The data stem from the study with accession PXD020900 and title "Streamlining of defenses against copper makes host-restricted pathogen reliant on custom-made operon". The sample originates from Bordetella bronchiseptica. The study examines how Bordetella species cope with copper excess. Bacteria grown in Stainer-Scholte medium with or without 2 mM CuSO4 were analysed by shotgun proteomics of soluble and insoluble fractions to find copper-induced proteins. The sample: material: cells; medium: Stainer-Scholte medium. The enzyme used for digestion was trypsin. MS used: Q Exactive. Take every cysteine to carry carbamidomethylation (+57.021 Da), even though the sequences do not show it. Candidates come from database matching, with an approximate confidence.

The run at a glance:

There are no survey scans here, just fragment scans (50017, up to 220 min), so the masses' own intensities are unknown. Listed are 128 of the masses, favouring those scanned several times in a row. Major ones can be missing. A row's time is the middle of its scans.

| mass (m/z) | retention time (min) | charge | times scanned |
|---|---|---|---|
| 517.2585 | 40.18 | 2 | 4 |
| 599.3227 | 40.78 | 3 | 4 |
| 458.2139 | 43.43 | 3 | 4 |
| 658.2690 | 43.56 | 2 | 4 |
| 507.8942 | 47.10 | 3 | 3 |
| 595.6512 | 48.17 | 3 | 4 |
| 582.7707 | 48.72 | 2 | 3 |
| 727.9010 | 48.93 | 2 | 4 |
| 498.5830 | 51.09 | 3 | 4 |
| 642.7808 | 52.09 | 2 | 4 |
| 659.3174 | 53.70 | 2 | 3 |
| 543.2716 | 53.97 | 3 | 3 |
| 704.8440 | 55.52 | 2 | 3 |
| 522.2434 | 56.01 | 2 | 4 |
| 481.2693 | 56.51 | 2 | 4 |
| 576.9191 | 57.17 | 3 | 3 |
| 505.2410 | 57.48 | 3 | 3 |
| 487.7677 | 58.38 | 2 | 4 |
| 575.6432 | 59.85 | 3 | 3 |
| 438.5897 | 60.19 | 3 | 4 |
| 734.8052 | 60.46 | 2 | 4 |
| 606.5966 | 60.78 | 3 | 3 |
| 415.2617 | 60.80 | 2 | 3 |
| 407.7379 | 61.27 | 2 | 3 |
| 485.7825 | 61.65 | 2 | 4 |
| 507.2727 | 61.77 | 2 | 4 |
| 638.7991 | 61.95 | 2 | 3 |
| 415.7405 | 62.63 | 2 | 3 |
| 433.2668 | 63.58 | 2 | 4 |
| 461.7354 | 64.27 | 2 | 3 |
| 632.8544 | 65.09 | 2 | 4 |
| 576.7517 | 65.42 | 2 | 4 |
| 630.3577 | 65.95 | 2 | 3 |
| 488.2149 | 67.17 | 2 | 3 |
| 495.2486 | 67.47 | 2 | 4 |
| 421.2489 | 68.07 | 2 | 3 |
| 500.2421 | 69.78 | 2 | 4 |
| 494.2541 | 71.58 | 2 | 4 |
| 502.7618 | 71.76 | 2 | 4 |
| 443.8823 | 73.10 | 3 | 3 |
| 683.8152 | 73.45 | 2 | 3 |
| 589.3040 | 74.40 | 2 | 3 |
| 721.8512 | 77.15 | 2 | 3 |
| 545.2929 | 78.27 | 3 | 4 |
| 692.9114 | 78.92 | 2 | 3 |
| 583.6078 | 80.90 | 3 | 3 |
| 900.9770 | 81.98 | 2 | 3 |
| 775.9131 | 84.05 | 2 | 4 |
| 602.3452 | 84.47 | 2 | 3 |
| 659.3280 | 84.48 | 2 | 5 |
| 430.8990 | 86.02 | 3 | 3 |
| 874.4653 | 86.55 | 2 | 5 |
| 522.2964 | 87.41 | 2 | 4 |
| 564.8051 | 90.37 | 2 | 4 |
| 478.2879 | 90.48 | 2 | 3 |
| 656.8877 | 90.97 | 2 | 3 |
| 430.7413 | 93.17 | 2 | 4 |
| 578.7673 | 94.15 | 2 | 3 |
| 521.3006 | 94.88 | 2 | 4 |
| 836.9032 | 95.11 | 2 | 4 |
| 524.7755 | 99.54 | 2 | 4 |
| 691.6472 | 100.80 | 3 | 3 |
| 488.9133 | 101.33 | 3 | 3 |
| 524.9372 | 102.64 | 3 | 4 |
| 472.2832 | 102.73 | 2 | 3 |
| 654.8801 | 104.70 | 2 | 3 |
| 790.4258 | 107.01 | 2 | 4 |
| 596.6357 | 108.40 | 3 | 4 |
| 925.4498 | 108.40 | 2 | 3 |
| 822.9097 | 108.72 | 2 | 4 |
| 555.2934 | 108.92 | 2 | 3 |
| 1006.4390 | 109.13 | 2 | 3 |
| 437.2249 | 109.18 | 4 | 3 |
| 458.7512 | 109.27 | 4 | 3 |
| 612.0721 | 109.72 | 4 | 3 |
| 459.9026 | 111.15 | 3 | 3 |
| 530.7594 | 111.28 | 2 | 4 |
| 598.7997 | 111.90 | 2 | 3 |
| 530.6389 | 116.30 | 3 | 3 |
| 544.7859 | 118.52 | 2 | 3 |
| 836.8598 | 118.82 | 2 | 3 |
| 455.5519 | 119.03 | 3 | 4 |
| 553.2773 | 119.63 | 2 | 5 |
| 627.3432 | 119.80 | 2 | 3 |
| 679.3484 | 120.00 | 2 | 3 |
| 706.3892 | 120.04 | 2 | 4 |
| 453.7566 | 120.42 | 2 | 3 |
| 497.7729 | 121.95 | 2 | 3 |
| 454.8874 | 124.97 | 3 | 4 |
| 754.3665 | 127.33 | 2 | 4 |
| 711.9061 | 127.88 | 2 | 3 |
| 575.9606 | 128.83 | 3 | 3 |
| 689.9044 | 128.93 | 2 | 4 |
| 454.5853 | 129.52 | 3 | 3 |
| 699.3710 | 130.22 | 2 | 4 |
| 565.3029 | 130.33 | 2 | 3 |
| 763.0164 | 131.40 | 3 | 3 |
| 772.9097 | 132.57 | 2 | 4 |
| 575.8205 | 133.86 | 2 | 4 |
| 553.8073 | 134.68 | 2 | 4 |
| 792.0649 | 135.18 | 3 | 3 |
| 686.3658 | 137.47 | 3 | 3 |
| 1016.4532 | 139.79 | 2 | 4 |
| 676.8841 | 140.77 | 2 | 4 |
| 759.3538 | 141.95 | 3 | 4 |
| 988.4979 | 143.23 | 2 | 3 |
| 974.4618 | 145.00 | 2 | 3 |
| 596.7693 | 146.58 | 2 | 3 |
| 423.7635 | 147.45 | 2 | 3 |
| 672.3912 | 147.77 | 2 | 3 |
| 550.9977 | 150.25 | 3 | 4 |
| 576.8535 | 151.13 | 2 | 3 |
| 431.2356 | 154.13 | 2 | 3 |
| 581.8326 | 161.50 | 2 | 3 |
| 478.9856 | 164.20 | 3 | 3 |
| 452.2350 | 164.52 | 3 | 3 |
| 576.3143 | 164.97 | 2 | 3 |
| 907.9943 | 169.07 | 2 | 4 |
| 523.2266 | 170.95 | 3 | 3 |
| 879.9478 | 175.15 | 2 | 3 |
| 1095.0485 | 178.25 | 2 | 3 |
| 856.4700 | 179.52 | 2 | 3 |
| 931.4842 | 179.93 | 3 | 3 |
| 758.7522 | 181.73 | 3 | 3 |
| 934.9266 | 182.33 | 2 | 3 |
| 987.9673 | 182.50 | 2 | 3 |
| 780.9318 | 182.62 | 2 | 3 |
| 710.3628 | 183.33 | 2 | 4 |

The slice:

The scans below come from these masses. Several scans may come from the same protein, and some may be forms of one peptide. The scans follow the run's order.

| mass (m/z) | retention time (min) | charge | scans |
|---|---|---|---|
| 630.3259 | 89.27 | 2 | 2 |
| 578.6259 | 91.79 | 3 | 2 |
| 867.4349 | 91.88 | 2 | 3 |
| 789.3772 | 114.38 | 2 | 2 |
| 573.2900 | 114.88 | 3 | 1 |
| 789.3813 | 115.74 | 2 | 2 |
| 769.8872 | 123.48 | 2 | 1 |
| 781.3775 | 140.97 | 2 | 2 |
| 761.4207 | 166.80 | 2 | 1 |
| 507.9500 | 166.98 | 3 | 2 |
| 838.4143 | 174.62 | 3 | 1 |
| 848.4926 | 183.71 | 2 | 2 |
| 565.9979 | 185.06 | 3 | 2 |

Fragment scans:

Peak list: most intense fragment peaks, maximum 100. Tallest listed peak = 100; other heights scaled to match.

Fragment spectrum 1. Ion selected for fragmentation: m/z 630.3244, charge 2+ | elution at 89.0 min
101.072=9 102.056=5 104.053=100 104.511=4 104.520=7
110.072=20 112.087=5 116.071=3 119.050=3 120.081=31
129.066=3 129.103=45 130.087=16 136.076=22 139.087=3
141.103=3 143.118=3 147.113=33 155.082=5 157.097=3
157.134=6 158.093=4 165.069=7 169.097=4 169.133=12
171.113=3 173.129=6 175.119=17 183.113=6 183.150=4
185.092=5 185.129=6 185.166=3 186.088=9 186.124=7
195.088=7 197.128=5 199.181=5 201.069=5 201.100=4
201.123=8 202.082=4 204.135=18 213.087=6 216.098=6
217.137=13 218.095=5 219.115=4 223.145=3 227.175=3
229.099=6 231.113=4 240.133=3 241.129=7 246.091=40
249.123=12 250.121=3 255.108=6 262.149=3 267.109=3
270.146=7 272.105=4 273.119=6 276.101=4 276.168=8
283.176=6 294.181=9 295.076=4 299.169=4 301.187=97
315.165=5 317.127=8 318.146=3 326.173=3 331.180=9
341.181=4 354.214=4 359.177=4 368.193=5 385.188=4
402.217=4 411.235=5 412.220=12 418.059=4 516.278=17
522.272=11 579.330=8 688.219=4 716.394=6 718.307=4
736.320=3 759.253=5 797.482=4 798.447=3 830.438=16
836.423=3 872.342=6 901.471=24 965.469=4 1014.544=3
ID: GGMIANSISQPGK 99%
Annotation:
m/z 101.072: imm(Q)
m/z 104.053: imm(M)
m/z 129.103: y1-H2O+
m/z 130.087: y1-NH3+
m/z 147.113: y1+
m/z 155.082: int. PG
m/z 157.134: int. IA-CO
m/z 158.093: int. AN-CO
m/z 173.129: int. SI-CO
m/z 183.113: int. SI-H2O
m/z 185.129: int. IA
m/z 186.088: int. AN
m/z 186.124: y2-H2O+
m/z 201.123: int. SI
m/z 202.082: int. NS
m/z 204.135: y2+
m/z 216.098: int. SQ
m/z 218.095: a3+
m/z 246.091: b3+
m/z 255.108: int. ANS-H2O
m/z 273.119: int. ANS
m/z 283.176: y3-H2O+
m/z 299.169: int. IAN
m/z 301.187: y3+
m/z 315.165: int. NSI
m/z 331.180: a4+
m/z 359.177: b4+
m/z 411.235: y4-H2O+
m/z 412.220: y4-NH3+
m/z 516.278: y5+
m/z 716.394: y7+
m/z 830.438: y8+
m/z 901.471: y9+

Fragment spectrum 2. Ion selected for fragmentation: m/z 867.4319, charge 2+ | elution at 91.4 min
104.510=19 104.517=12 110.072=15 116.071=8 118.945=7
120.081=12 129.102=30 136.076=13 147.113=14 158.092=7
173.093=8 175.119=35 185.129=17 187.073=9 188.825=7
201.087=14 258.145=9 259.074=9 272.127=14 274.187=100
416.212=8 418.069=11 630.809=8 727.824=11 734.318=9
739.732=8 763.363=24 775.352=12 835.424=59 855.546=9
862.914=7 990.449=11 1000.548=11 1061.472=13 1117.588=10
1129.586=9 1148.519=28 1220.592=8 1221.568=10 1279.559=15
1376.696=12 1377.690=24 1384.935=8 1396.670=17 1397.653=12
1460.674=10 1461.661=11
ID: RVSM(+15.99)DEPGSGTLVDVR 90%
Annotation:
m/z 158.092: y1-NH3+
m/z 175.119: y1+
m/z 274.187: y2+
m/z 734.318: b6+
m/z 1000.548: y10+
m/z 1129.586: y11+
m/z 1396.670: b14-CH4SO+
m/z 1460.674: b14+
m/z 1461.661: y14-NH3+

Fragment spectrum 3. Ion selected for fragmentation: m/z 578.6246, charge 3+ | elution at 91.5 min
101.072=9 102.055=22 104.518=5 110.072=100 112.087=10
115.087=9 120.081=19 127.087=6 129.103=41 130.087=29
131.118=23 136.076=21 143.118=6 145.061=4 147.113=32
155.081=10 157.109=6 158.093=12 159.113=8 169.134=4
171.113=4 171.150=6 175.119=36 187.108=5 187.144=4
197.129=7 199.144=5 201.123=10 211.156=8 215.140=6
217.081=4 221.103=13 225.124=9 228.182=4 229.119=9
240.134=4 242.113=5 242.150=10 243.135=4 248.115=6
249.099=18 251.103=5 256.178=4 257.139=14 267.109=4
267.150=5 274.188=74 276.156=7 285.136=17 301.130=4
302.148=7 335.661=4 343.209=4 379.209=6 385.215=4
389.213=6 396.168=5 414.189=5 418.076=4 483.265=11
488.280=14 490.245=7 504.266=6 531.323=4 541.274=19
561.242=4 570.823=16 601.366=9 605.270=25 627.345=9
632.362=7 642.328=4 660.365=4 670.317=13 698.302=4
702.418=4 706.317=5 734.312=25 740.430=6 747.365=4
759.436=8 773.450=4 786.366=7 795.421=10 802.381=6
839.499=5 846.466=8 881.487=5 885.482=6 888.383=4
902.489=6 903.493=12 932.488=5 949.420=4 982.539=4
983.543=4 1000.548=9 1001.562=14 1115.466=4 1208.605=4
Same neutral mass as scan 2, at another charge and at about the same time. The peaks in common include scan 2's b6+, y1+, y2+ and y10+.
ID: RVSM(+15.99)DEPGSGTLVDVR 90%
Annotation:
m/z 102.055: imm(E)
m/z 112.087: imm(R-NH3)
m/z 157.109: y1-H2O+
m/z 158.093: y1-NH3+
m/z 175.119: y1+
m/z 228.182: a2+
m/z 242.113: int. PGS
m/z 256.178: b2+
m/z 274.188: y2+
m/z 343.209: b3+
m/z 389.213: y3+
m/z 488.280: y4+
m/z 490.245: b4+
m/z 541.274: b5-CH4SO+
m/z 601.366: y5+
m/z 605.270: b5+
m/z 670.317: b6-CH4SO+
m/z 702.418: y6+
m/z 706.317: a6+
m/z 734.312: b6+
m/z 759.436: y7+
m/z 846.466: y8+
m/z 885.482: y9-H2O+
m/z 888.383: b8+
m/z 903.493: y9+
m/z 982.539: y10-H2O+
m/z 983.543: y10-H2O+ isotope
m/z 1000.548: y10+
m/z 1115.466: b11-H2O+
Likely interfering peptide: IQHFFEHYKDLEK/3 at m/z 578.63, with y1+ 147.113, b2+ 242.150, y2+ 276.156, b3+ 379.209, y4+ 504.266, y5+ 632.362, y6+ 795.421, y7+ 932.488

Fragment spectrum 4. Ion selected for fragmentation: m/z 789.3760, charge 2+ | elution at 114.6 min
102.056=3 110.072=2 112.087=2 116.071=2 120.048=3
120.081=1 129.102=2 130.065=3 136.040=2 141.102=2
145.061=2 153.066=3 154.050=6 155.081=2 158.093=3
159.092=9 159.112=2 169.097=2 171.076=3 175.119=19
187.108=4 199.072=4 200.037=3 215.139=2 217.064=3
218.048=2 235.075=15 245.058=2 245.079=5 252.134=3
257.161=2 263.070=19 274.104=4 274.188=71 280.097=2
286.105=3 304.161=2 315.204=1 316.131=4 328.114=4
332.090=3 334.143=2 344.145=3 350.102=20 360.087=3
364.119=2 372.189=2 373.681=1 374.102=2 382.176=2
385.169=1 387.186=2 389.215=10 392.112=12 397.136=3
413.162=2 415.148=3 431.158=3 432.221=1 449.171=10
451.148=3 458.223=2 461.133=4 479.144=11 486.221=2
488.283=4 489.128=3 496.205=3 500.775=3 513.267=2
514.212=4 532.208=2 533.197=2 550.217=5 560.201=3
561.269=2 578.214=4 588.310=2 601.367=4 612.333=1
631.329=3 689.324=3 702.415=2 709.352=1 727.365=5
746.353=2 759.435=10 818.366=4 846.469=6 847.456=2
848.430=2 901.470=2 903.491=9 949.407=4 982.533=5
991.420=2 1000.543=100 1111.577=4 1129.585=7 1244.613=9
Against scan 2, this peptide measures about 156.11 Da lighter. Shared peaks include scan 2's y1+, y2+, y10+ and y11+. Moved by the same mass: scan 2's b6+ to 578.214 (b5+ here).
ID: VSM(+15.99)DEPGSGTLVDVR 99%
Annotation:
m/z 102.056: imm(E)
m/z 112.087: imm(R-NH3)
m/z 145.061: int. GS
m/z 155.081: int. PG
m/z 158.093: y1-NH3+
m/z 159.112: a2+
m/z 169.097: b2-H2O+
m/z 175.119: y1+
m/z 187.108: b2+
m/z 215.139: int. TL
m/z 217.064: int. SM(+15.99)-H2O
m/z 235.075: int. SM(+15.99)
m/z 245.079: int. DE
m/z 257.161: y2-NH3+
m/z 263.070: int. M(+15.99)D
m/z 274.188: y2+
m/z 316.131: b3-H2O+
m/z 332.090: int. SM(+15.99)D-H2O
m/z 334.143: b3+
m/z 350.102: int. SM(+15.99)D
m/z 372.189: y3-NH3+
m/z 374.102: int. M(+15.99)DE-H2O
m/z 389.215: y3+
m/z 392.112: int. M(+15.99)DE
m/z 431.158: b4-H2O+
m/z 449.171: b4+
m/z 479.144: int. SM(+15.99)DE
m/z 488.283: y4+
m/z 500.775: y10++
m/z 513.267: int. PGSGTL
m/z 514.212: b5-CH4SO+
m/z 550.217: a5+
m/z 560.201: b5-H2O+
m/z 578.214: b5+
m/z 601.367: y5+
m/z 702.415: y6+
m/z 759.435: y7+
m/z 846.469: y8+
m/z 903.491: y9+
m/z 982.533: y10-H2O+
m/z 1000.543: y10+
m/z 1111.577: y11-H2O+
m/z 1129.585: y11+
m/z 1244.613: y12+

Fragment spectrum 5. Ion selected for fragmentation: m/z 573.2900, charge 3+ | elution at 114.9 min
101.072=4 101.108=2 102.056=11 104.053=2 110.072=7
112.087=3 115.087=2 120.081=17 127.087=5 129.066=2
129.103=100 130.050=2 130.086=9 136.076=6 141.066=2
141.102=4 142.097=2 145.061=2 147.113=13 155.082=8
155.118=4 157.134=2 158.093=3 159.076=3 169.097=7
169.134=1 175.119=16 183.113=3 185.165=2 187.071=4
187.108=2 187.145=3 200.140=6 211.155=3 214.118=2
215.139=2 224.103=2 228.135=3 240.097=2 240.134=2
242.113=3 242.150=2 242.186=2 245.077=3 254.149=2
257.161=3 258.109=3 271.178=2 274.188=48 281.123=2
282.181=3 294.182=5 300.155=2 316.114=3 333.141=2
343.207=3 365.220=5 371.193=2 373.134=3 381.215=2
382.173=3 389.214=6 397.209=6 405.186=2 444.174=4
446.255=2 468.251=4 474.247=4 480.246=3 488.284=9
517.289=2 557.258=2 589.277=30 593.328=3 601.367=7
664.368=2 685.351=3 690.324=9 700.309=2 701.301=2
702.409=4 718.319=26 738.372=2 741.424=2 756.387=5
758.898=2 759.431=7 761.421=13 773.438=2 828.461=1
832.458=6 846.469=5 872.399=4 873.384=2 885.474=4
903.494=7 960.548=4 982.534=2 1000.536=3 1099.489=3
Compared with scan 2, this peptide measures about 16.00 Da lighter. The peaks in common include scan 2's y1+, y2+ and y10+. Moved by the same mass: that scan's b6+ to 718.319.
ID: RVSMDEPGSGTLVDVR 99%
Annotation:
m/z 102.056: imm(E)
m/z 104.053: imm(M)
m/z 112.087: imm(R-NH3)
m/z 158.093: y1-NH3+
m/z 175.119: y1+
m/z 224.103: int. PGS-H2O
m/z 242.113: int. PGS
m/z 257.161: y2-NH3+
m/z 274.188: y2+
m/z 343.207: b3+
m/z 389.214: y3+
m/z 446.255: a4+
m/z 474.247: b4+
m/z 488.284: y4+
m/z 589.277: b5+
m/z 601.367: y5+
m/z 690.324: a6+
m/z 700.309: b6-H2O+
m/z 702.409: y6+
m/z 718.319: b6+
m/z 741.424: y7-H2O+
m/z 759.431: y7+
m/z 828.461: y8-H2O+
m/z 846.469: y8+
m/z 872.399: b8+
m/z 885.474: y9-H2O+
m/z 903.494: y9+
m/z 982.534: y10-H2O+
m/z 1000.536: y10+
m/z 1099.489: b11-H2O+
Likely interfering peptide: AKADEQLKAPALDAFK/3 at m/z 572.65, with y1+ 147.113, b2+ 200.140, b3+ 271.178, y2+ 294.182, y3+ 365.220, y4+ 480.246, y5+ 593.328, y6+ 664.368, b7+ 756.387, y7+ 761.421, y8+ 832.458, y9+ 960.548

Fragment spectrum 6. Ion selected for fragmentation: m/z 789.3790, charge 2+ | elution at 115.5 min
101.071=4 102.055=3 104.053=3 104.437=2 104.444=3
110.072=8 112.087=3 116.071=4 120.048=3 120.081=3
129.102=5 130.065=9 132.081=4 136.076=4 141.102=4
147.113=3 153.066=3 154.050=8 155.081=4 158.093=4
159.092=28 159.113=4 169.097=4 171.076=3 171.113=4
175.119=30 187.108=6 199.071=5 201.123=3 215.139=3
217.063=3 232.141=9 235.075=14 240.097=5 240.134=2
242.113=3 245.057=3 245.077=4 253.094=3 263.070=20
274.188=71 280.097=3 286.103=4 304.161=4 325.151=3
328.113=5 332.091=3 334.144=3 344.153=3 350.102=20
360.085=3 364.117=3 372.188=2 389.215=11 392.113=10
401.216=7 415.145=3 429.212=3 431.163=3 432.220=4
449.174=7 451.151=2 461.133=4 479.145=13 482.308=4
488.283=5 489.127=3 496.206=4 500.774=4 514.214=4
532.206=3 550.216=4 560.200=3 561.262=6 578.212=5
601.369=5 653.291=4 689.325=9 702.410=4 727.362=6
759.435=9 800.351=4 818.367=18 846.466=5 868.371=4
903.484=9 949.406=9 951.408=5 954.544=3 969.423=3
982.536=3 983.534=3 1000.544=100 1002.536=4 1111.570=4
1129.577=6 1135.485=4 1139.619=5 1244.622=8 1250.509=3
The same precursor as scan 4. The peaks in common include that scan's y6+, y7+, y8+, y9+, y10+, y10++, y11+ and y12+.
ID: VSM(+15.99)DEPGSGTLVDVR 99%
Annotation:
m/z 102.055: imm(E)
m/z 104.053: imm(M)
m/z 112.087: imm(R-NH3)
m/z 155.081: int. PG
m/z 158.093: y1-NH3+
m/z 159.113: a2+
m/z 169.097: b2-H2O+
m/z 175.119: y1+
m/z 187.108: b2+
m/z 215.139: int. TL
m/z 217.063: int. SM(+15.99)-H2O
m/z 235.075: int. SM(+15.99)
m/z 242.113: int. PGS
m/z 245.077: int. DE
m/z 263.070: int. M(+15.99)D
m/z 274.188: y2+
m/z 332.091: int. SM(+15.99)D-H2O
m/z 334.144: b3+
m/z 350.102: int. SM(+15.99)D
m/z 372.188: y3-NH3+
m/z 389.215: y3+
m/z 392.113: int. M(+15.99)DE
m/z 431.163: b4-H2O+
m/z 449.174: b4+
m/z 479.145: int. SM(+15.99)DE
m/z 488.283: y4+
m/z 500.774: y10++
m/z 514.214: b5-CH4SO+
m/z 550.216: a5+
m/z 560.200: b5-H2O+
m/z 578.212: b5+
m/z 601.369: y5+
m/z 702.410: y6+
m/z 759.435: y7+
m/z 846.466: y8+
m/z 903.484: y9+
m/z 982.536: y10-H2O+
m/z 983.534: y10-H2O+ isotope
m/z 1000.544: y10+
m/z 1111.570: y11-H2O+
m/z 1129.577: y11+
m/z 1244.622: y12+

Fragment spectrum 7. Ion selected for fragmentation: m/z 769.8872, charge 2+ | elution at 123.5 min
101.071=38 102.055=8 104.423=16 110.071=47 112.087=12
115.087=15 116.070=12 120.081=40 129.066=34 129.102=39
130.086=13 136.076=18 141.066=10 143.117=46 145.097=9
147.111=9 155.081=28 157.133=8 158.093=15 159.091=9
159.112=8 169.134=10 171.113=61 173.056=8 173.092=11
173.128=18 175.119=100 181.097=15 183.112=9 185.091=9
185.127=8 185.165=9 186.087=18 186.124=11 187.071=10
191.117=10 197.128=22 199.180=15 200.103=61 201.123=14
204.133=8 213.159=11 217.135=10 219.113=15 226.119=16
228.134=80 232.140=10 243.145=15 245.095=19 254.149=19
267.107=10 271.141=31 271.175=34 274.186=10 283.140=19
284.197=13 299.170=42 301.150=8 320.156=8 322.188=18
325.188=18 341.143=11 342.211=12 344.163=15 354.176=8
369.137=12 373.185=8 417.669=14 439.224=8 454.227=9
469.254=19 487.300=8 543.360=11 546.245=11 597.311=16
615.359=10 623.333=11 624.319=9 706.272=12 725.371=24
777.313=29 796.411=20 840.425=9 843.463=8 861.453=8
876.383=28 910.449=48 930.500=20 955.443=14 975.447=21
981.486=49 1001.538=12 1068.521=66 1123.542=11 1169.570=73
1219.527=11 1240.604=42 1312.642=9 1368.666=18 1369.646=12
ID: VAGAATSANAQQFFR 99%
Annotation:
m/z 101.071: imm(Q)
m/z 112.087: imm(R-NH3)
m/z 120.081: imm(F)
m/z 143.117: a2+
m/z 158.093: y1-NH3+
m/z 171.113: b2+
m/z 175.119: y1+
m/z 200.103: int. AGA
m/z 228.134: b3+
m/z 271.141: int. AGAA
m/z 271.175: a4+
m/z 299.170: b4+
m/z 301.150: int. GAAT
m/z 322.188: y2+
m/z 469.254: y3+
m/z 597.311: y4+
m/z 725.371: y5+
m/z 796.411: y6+
m/z 910.449: y7+
m/z 981.486: y8+
m/z 1068.521: y9+
m/z 1169.570: y10+
m/z 1240.604: y11+
m/z 1368.666: y13+

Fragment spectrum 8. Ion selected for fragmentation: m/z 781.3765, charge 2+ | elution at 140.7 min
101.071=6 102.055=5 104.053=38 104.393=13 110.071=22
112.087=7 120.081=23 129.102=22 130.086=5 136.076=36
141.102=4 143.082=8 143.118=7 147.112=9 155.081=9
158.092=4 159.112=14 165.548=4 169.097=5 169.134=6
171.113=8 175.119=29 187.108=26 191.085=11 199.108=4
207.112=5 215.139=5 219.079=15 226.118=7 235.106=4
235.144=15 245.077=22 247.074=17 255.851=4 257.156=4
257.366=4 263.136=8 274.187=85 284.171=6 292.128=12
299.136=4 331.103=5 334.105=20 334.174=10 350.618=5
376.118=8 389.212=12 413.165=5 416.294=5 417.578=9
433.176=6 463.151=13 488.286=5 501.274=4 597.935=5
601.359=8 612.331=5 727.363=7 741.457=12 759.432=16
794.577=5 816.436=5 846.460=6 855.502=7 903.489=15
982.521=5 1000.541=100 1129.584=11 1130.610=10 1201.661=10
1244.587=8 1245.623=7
Relative to scan 4, this peptide measures about 16.00 Da lighter. The peaks in common include scan 4's y3+, y4+, y5+, y7+, y8+, y9+, y10+ and y11+. Moved by the same mass: scan 4's b4+ to 433.176.
ID: VSMDEPGSGTLVDVR 99%
Annotation:
m/z 102.055: imm(E)
m/z 104.053: imm(M)
m/z 112.087: imm(R-NH3)
m/z 155.081: int. PG
m/z 158.092: y1-NH3+
m/z 159.112: a2+
m/z 169.097: b2-H2O+
m/z 175.119: y1+
m/z 187.108: b2+
m/z 191.085: int. SM-CO
m/z 215.139: int. TL
m/z 219.079: int. SM
m/z 245.077: int. DE
m/z 247.074: int. MD
m/z 274.187: y2+
m/z 299.136: int. PGSG
m/z 334.105: int. SMD
m/z 376.118: int. MDE
m/z 389.212: y3+
m/z 433.176: b4+
m/z 463.151: int. SMDE
m/z 488.286: y4+
m/z 601.359: y5+
m/z 759.432: y7+
m/z 846.460: y8+
m/z 903.489: y9+
m/z 982.521: y10-H2O+
m/z 1000.541: y10+
m/z 1129.584: y11+

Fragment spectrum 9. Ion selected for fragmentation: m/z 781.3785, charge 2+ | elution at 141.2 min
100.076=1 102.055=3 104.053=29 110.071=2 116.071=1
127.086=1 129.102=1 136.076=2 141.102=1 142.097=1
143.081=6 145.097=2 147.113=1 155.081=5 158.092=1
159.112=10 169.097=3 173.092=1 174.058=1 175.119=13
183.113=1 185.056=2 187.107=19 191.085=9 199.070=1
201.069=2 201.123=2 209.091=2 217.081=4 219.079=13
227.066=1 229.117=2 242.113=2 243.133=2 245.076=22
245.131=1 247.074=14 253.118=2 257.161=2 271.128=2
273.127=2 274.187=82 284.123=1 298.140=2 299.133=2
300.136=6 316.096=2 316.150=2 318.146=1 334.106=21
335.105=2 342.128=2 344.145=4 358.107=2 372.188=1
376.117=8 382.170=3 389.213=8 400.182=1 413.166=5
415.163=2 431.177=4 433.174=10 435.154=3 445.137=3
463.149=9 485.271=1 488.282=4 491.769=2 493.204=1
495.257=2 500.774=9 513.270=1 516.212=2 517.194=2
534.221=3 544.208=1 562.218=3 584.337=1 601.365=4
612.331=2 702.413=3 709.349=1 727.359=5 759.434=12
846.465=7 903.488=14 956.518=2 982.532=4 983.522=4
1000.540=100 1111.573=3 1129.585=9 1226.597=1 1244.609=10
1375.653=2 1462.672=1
The same precursor as scan 8. Shared peaks include that scan's y3+, y4+, y5+, y7+, y8+, y9+, y10+ and y11+.
ID: VSMDEPGSGTLVDVR 99%
Annotation:
m/z 102.055: imm(E)
m/z 104.053: imm(M)
m/z 127.086: int. PG-CO
m/z 155.081: int. PG
m/z 158.092: y1-NH3+
m/z 159.112: a2+
m/z 169.097: b2-H2O+
m/z 175.119: y1+
m/z 187.107: b2+
m/z 191.085: int. SM-CO
m/z 201.069: int. SM-H2O
m/z 217.081: int. DE-CO
m/z 219.079: int. SM
m/z 227.066: int. DE-H2O
m/z 242.113: int. PGS
m/z 245.076: int. DE
m/z 247.074: int. MD
m/z 257.161: y2-NH3+
m/z 274.187: y2+
m/z 284.123: int. EPG
m/z 299.133: int. PGSG
m/z 300.136: b3-H2O+
m/z 316.096: int. SMD-H2O
m/z 318.146: b3+
m/z 334.106: int. SMD
m/z 342.128: int. DEP
m/z 358.107: int. MDE-H2O
m/z 372.188: y3-NH3+
m/z 376.117: int. MDE
m/z 389.213: y3+
m/z 400.182: int. PGSGT
m/z 415.163: b4-H2O+
m/z 433.174: b4+
m/z 463.149: int. SMDE
m/z 488.282: y4+
m/z 491.769: y10-H2O++
m/z 500.774: y10++
m/z 513.270: int. PGSGTL
m/z 534.221: a5+
m/z 544.208: b5-H2O+
m/z 562.218: b5+
m/z 584.337: y5-NH3+
m/z 601.365: y5+
m/z 702.413: y6+
m/z 759.434: y7+
m/z 846.465: y8+
m/z 903.488: y9+
m/z 982.532: y10-H2O+
m/z 983.522: y10-NH3+
m/z 1000.540: y10+
m/z 1111.573: y11-H2O+
m/z 1129.585: y11+
m/z 1226.597: y12-H2O+
m/z 1244.609: y12+
m/z 1375.653: y13+
m/z 1462.672: y14+

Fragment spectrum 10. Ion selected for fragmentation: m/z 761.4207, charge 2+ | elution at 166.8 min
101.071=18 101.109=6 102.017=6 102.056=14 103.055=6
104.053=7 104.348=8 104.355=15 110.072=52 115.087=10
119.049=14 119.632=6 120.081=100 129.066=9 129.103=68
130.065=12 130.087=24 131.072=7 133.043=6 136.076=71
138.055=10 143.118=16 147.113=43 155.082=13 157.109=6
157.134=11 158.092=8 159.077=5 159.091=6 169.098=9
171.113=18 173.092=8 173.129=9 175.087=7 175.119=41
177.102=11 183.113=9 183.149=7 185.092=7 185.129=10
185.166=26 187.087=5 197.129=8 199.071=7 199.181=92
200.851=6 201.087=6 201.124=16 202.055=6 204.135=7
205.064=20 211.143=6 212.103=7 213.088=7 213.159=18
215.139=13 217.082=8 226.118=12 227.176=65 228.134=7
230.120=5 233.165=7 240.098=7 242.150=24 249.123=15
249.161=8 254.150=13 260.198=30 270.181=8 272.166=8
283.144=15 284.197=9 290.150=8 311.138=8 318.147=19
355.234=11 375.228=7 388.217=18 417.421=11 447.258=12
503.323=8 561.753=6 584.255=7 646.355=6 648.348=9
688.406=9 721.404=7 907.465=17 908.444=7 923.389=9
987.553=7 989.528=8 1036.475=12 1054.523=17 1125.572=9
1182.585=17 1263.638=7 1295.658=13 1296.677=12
ID: LILGAFGMTDKDIK 99%
Annotation:
m/z 101.109: imm(K)
m/z 104.053: imm(M)
m/z 120.081: imm(F)
m/z 129.103: y1-H2O+
m/z 130.087: y1-NH3+
m/z 147.113: y1+
m/z 199.181: a2+
m/z 227.176: b2+
m/z 242.150: int. LGA
m/z 260.198: y2+
m/z 284.197: int. ILG
m/z 355.234: int. ILGA
m/z 375.228: y3+
m/z 503.323: y4+
m/z 648.348: y12++
m/z 907.465: y8+
m/z 1054.523: y9+
m/z 1125.572: y10+
m/z 1182.585: y11+
m/z 1295.658: y12+

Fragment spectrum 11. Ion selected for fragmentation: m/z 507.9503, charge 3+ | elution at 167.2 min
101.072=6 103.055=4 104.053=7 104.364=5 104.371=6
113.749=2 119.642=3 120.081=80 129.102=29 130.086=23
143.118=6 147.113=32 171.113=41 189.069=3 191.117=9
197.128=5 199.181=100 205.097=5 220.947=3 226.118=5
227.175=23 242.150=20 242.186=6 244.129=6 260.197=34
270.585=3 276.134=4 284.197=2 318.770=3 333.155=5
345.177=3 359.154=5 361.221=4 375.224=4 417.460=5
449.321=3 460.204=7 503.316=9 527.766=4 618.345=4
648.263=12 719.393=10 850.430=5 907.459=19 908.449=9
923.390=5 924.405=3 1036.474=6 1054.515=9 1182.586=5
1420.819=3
The same neutral mass as scan 10, in a different charge state and at about the same time. Shared peaks include scan 10's b2+, y1+, y2+, y3+, y4+, y8+, y9+ and y11+.
ID: LILGAFGMTDKDIK 99%
Annotation:
m/z 104.053: imm(M)
m/z 120.081: imm(F)
m/z 129.102: y1-H2O+
m/z 130.086: y1-NH3+
m/z 143.118: int. LG-CO
m/z 147.113: y1+
m/z 171.113: int. LG
m/z 189.069: int. GM
m/z 199.181: a2+
m/z 205.097: int. FG
m/z 227.175: b2+
m/z 242.150: int. LGA
m/z 242.186: y2-H2O+
m/z 244.129: int. DK
m/z 260.197: y2+
m/z 276.134: int. GAF
m/z 284.197: int. ILG
m/z 333.155: int. GAFG
m/z 345.177: int. TDK
m/z 359.154: int. DKD
m/z 375.224: y3+
m/z 460.204: int. TDKD
m/z 503.316: y4+
m/z 527.766: y9++
m/z 618.345: y5+
m/z 719.393: y6+
m/z 850.430: y7+
m/z 907.459: y8+
m/z 1054.515: y9+
m/z 1182.586: y11+

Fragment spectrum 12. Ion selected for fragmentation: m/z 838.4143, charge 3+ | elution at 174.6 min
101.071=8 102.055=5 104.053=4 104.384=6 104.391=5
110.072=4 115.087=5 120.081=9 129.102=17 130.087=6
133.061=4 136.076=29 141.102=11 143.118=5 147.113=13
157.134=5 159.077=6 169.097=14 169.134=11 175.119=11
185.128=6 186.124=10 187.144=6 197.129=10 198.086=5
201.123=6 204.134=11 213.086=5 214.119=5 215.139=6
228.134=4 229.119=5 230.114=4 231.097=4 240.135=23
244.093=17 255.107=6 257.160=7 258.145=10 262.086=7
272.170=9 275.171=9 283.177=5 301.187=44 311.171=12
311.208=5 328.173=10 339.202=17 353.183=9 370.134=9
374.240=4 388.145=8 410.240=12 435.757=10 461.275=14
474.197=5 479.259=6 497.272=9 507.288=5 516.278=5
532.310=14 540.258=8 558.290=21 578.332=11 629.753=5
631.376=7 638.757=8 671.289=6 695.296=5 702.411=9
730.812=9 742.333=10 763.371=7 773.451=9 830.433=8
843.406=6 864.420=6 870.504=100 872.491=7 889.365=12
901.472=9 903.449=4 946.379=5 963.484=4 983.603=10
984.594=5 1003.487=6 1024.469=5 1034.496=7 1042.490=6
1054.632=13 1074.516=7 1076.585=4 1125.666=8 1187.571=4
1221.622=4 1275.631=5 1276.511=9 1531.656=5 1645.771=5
Relative to scan 1, the neutral mass is about 1253.59 Da heavier. Recurring here: that scan's y1+, y2+, y3+, y5+, y8+ and y9+.
ID: IGTGGTAGTYYPVGGM(+15.99)IANSISQPGK 90%
Annotation:
m/z 101.071: imm(Q)
m/z 104.053: imm(M)
m/z 129.102: y1-H2O+
m/z 130.087: y1-NH3+
m/z 136.076: imm(Y)
m/z 143.118: a2+
m/z 147.113: y1+
m/z 186.124: y2-H2O+
m/z 204.134: y2+
m/z 283.177: y3-H2O+
m/z 301.187: y3+
m/z 311.171: b4-H2O+
m/z 516.278: y5+
m/z 558.290: b7+
m/z 830.433: y8+
m/z 901.472: y9+
m/z 1024.469: b11-H2O+
m/z 1042.490: b11+
m/z 1275.631: y13+
Likely interfering peptide: GGGRPDMAM(+15.99)GGGTDLAALPAAVASVQK/3 at m/z 838.75, with y2+ 275.171, b4+ 328.173, y3+ 374.240, y4+ 461.275, y5+ 532.310, y6+ 631.376, b7+ 671.289, y7+ 702.411, b8+ 742.333, y8+ 773.451, y9+ 870.504, b9+ 889.365, y11+ 1054.632, y12+ 1125.666, b14+ 1276.511, b17+ 1531.656

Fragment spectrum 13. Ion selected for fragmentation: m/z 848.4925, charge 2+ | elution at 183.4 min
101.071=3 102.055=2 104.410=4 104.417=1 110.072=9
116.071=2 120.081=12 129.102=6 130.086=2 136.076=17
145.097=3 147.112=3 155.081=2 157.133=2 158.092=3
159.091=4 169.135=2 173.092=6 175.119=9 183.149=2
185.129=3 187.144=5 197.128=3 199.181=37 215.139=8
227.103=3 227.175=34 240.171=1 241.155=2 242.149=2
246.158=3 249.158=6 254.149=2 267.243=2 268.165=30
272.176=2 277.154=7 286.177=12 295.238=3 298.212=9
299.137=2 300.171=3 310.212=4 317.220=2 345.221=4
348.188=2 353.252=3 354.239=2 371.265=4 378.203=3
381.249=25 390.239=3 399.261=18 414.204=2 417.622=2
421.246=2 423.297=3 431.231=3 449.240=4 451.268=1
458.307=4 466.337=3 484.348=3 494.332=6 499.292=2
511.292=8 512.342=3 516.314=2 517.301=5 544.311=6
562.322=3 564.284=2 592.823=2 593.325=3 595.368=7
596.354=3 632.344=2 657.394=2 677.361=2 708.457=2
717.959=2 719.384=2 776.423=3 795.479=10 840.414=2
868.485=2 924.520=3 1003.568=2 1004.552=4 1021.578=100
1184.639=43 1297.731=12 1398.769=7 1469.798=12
ID: LIATLYPESIHLVAR 99%
Annotation:
m/z 102.055: imm(E)
m/z 110.072: imm(H)
m/z 136.076: imm(Y)
m/z 145.097: int. AT-CO
m/z 155.081: int. AT-H2O
m/z 157.133: int. IA-CO
m/z 158.092: y1-NH3+
m/z 173.092: int. AT
m/z 175.119: y1+
m/z 185.129: int. IA
m/z 187.144: int. TL-CO
m/z 197.128: int. TL-H2O
m/z 199.181: a2+
m/z 215.139: int. TL
m/z 227.103: int. PE
m/z 227.175: b2+
m/z 246.158: y2+
m/z 249.158: int. LY-CO
m/z 268.165: int. IAT-H2O
m/z 277.154: int. LY
m/z 286.177: int. IAT
m/z 298.212: b3+
m/z 345.221: y3+
m/z 371.265: a4+
m/z 378.203: int. TLY
m/z 381.249: b4-H2O+
m/z 399.261: b4+
m/z 449.240: int. ATLY
m/z 451.268: int. SIHL
m/z 458.307: y4+
m/z 484.348: a5+
m/z 494.332: b5-H2O+
m/z 511.292: y9++
m/z 512.342: b5+
m/z 592.823: y10++
m/z 593.325: y10++ isotope
m/z 595.368: y5+
m/z 657.394: b6-H2O+
m/z 677.361: int. PESIHL
m/z 708.457: y6+
m/z 795.479: y7+
m/z 924.520: y8+
m/z 1003.568: y9-H2O+
m/z 1004.552: y9-NH3+
m/z 1021.578: y9+
m/z 1184.639: y10+
m/z 1297.731: y11+
m/z 1398.769: y12+
m/z 1469.798: y13+

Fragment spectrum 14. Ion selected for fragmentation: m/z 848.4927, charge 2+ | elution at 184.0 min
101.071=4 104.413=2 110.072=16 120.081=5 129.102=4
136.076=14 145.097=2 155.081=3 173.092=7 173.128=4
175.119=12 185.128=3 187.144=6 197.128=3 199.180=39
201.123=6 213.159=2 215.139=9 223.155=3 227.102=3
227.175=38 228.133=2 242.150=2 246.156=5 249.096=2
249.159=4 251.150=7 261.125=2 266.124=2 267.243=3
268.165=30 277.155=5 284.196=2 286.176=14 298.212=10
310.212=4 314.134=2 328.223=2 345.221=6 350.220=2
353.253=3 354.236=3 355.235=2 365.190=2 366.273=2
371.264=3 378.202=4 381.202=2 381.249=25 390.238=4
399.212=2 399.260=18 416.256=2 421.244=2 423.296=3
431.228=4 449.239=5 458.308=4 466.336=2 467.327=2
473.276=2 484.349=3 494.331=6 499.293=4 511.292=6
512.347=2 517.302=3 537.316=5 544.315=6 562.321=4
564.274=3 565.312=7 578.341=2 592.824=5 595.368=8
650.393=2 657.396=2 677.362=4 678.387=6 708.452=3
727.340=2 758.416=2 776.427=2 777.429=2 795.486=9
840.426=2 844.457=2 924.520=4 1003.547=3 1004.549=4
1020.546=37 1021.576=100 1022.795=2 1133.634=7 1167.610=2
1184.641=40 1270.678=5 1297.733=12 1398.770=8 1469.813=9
Same precursor as scan 13. The peaks in common include that scan's y8+, y9+, y9++, y10+, y10++, y11+, y12+ and y13+.
ID: LIATLYPESIHLVAR 99%
Annotation:
m/z 110.072: imm(H)
m/z 136.076: imm(Y)
m/z 145.097: int. AT-CO
m/z 155.081: int. AT-H2O
m/z 173.092: int. AT
m/z 173.128: int. SI-CO
m/z 175.119: y1+
m/z 185.128: int. IA
m/z 187.144: int. TL-CO
m/z 197.128: int. TL-H2O
m/z 199.180: a2+
m/z 201.123: int. SI
m/z 213.159: int. LV
m/z 215.139: int. TL
m/z 223.155: int. IH-CO
m/z 227.102: int. PE
m/z 227.175: b2+
m/z 246.156: y2+
m/z 249.159: int. LY-CO
m/z 251.150: int. IH
m/z 261.125: int. YP
m/z 268.165: int. IAT-H2O
m/z 277.155: int. LY
m/z 284.196: int. LVA
m/z 286.176: int. IAT
m/z 298.212: b3+
m/z 314.134: int. PES
m/z 345.221: y3+
m/z 350.220: int. HLV
m/z 371.264: a4+
m/z 378.202: int. TLY
m/z 381.249: b4-H2O+
m/z 399.260: b4+
m/z 449.239: int. ATLY
m/z 458.308: y4+
m/z 484.349: a5+
m/z 494.331: b5-H2O+
m/z 511.292: y9++
m/z 512.347: b5+
m/z 564.274: int. PESIH
m/z 578.341: y5-NH3+
m/z 592.824: y10++
m/z 595.368: y5+
m/z 657.396: b6-H2O+
m/z 677.362: int. PESIHL
m/z 708.452: y6+
m/z 795.486: y7+
m/z 924.520: y8+
m/z 1004.549: y9-NH3+
m/z 1021.576: y9+
m/z 1167.610: y10-NH3+
m/z 1184.641: y10+
m/z 1297.733: y11+
m/z 1398.770: y12+
m/z 1469.813: y13+

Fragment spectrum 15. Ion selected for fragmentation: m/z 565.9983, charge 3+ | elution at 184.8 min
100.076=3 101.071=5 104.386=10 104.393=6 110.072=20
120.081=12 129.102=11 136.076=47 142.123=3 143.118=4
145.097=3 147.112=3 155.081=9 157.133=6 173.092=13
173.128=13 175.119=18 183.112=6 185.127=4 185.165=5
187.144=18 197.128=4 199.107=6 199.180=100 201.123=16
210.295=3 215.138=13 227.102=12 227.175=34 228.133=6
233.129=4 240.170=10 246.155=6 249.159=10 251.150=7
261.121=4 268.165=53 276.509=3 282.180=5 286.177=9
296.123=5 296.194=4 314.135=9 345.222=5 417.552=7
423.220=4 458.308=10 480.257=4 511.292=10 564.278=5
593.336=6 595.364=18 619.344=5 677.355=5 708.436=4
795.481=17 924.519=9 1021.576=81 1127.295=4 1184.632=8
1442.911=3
The same neutral mass as scan 14, at another charge. Recurring here: scan 14's y3+, y4+, y5+, y7+, y8+, y9+, y9++ and y10+.
ID: LIATLYPESIHLVAR 99%
Annotation:
m/z 110.072: imm(H)
m/z 136.076: imm(Y)
m/z 145.097: int. AT-CO
m/z 155.081: int. AT-H2O
m/z 157.133: int. IA-CO
m/z 173.092: int. AT
m/z 173.128: int. SI-CO
m/z 175.119: y1+
m/z 183.112: int. SI-H2O
m/z 185.127: int. IA
m/z 187.144: int. TL-CO
m/z 197.128: int. TL-H2O
m/z 199.107: int. PE-CO
m/z 199.180: a2+
m/z 201.123: int. SI
m/z 215.138: int. TL
m/z 227.102: int. PE
m/z 227.175: b2+
m/z 233.129: int. YP-CO
m/z 246.155: y2+
m/z 251.150: int. IH
m/z 261.121: int. YP
m/z 268.165: int. IAT-H2O
m/z 286.177: int. IAT
m/z 296.123: int. PES-H2O
m/z 314.135: int. PES
m/z 345.222: y3+
m/z 458.308: y4+
m/z 511.292: y9++
m/z 564.278: int. PESIH
m/z 595.364: y5+
m/z 677.355: int. PESIHL
m/z 795.481: y7+
m/z 924.519: y8+
m/z 1021.576: y9+
m/z 1184.632: y10+

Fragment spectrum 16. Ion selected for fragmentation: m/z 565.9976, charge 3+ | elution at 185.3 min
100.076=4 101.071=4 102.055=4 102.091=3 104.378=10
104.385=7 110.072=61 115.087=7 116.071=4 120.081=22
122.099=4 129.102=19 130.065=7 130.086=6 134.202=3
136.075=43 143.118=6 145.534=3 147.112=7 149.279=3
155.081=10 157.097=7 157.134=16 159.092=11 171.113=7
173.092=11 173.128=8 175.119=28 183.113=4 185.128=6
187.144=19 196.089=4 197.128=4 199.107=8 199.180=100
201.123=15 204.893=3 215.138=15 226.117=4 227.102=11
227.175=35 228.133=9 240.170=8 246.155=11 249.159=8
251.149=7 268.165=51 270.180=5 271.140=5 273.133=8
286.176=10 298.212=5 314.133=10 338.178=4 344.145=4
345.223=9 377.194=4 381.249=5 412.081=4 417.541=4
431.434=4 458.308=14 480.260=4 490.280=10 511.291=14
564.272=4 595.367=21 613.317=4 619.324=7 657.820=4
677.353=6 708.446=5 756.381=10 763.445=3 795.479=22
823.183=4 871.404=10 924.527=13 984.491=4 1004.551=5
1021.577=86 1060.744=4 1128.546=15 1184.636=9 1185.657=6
The same neutral mass as scan 14, in a different charge state. Recurring here: scan 14's y4+, y5+, y6+, y7+, y8+, y9+, y9++ and y10+.
ID: LIATLYPESIHLVAR 99%
Annotation:
m/z 102.055: imm(E)
m/z 110.072: imm(H)
m/z 136.075: imm(Y)
m/z 143.118: int. VA-CO
m/z 155.081: int. AT-H2O
m/z 157.134: int. IA-CO
m/z 171.113: int. VA
m/z 173.092: int. AT
m/z 173.128: int. SI-CO
m/z 175.119: y1+
m/z 183.113: int. SI-H2O
m/z 185.128: int. IA
m/z 187.144: int. TL-CO
m/z 197.128: int. TL-H2O
m/z 199.107: int. PE-CO
m/z 199.180: a2+
m/z 201.123: int. SI
m/z 215.138: int. TL
m/z 227.102: int. PE
m/z 227.175: b2+
m/z 246.155: y2+
m/z 251.149: int. IH
m/z 268.165: int. IAT-H2O
m/z 286.176: int. IAT
m/z 298.212: b3+
m/z 314.133: int. PES
m/z 345.223: y3+
m/z 381.249: b4-H2O+
m/z 458.308: y4+
m/z 511.291: y9++
m/z 595.367: y5+
m/z 708.446: y6+
m/z 795.479: y7+
m/z 924.527: y8+
m/z 1004.551: y9-NH3+
m/z 1021.577: y9+
m/z 1184.636: y10+

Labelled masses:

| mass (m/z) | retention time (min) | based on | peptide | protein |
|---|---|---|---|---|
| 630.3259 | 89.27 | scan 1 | GGMIANSISQPGK | TRAP transporter solute receptor, TAXI family (A0ABR4RGU3) |
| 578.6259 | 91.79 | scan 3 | RVSM(+15.99)DEPGSGTLVDVR | TRAP transporter solute receptor, TAXI family (A0ABR4RGU3) |
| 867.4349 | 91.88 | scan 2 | RVSM(+15.99)DEPGSGTLVDVR | TRAP transporter solute receptor, TAXI family (A0ABR4RGU3) |
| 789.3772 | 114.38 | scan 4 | VSM(+15.99)DEPGSGTLVDVR | TRAP transporter solute receptor, TAXI family (A0ABR4RGU3) |
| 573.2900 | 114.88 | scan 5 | RVSMDEPGSGTLVDVR | TRAP transporter solute receptor, TAXI family (A0ABR4RGU3) |
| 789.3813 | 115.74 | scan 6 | VSM(+15.99)DEPGSGTLVDVR | TRAP transporter solute receptor, TAXI family (A0ABR4RGU3) |
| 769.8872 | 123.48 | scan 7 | VAGAATSANAQQFFR | TRAP transporter solute receptor, TAXI family (A0ABR4RGU3) |
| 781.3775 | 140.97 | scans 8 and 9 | VSMDEPGSGTLVDVR | TRAP transporter solute receptor, TAXI family (A0ABR4RGU3) |
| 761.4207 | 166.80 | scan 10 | LILGAFGMTDKDIK | TRAP transporter solute receptor, TAXI family (A0ABR4RGU3) |
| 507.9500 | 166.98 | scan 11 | LILGAFGMTDKDIK | TRAP transporter solute receptor, TAXI family (A0ABR4RGU3) |
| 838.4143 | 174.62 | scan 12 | IGTGGTAGTYYPVGGM(+15.99)IANSISQPGK | TRAP transporter solute receptor, TAXI family (A0ABR4RGU3) |
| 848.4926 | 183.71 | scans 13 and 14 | LIATLYPESIHLVAR | TRAP transporter solute receptor, TAXI family (A0ABR4RGU3) |
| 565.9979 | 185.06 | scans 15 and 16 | LIATLYPESIHLVAR | TRAP transporter solute receptor, TAXI family (A0ABR4RGU3) |

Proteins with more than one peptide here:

- Scans 1, 2, 3, 4, 5, 6, 7, 8, 9, 10, 11, 12, 13, 14, 15 and 16: 7 peptides of TRAP transporter solute receptor, TAXI family (L490_4785, A0ABR4RGU3). These scans cover residues 16-56, 110-124 and 139-168 of its 320 residues.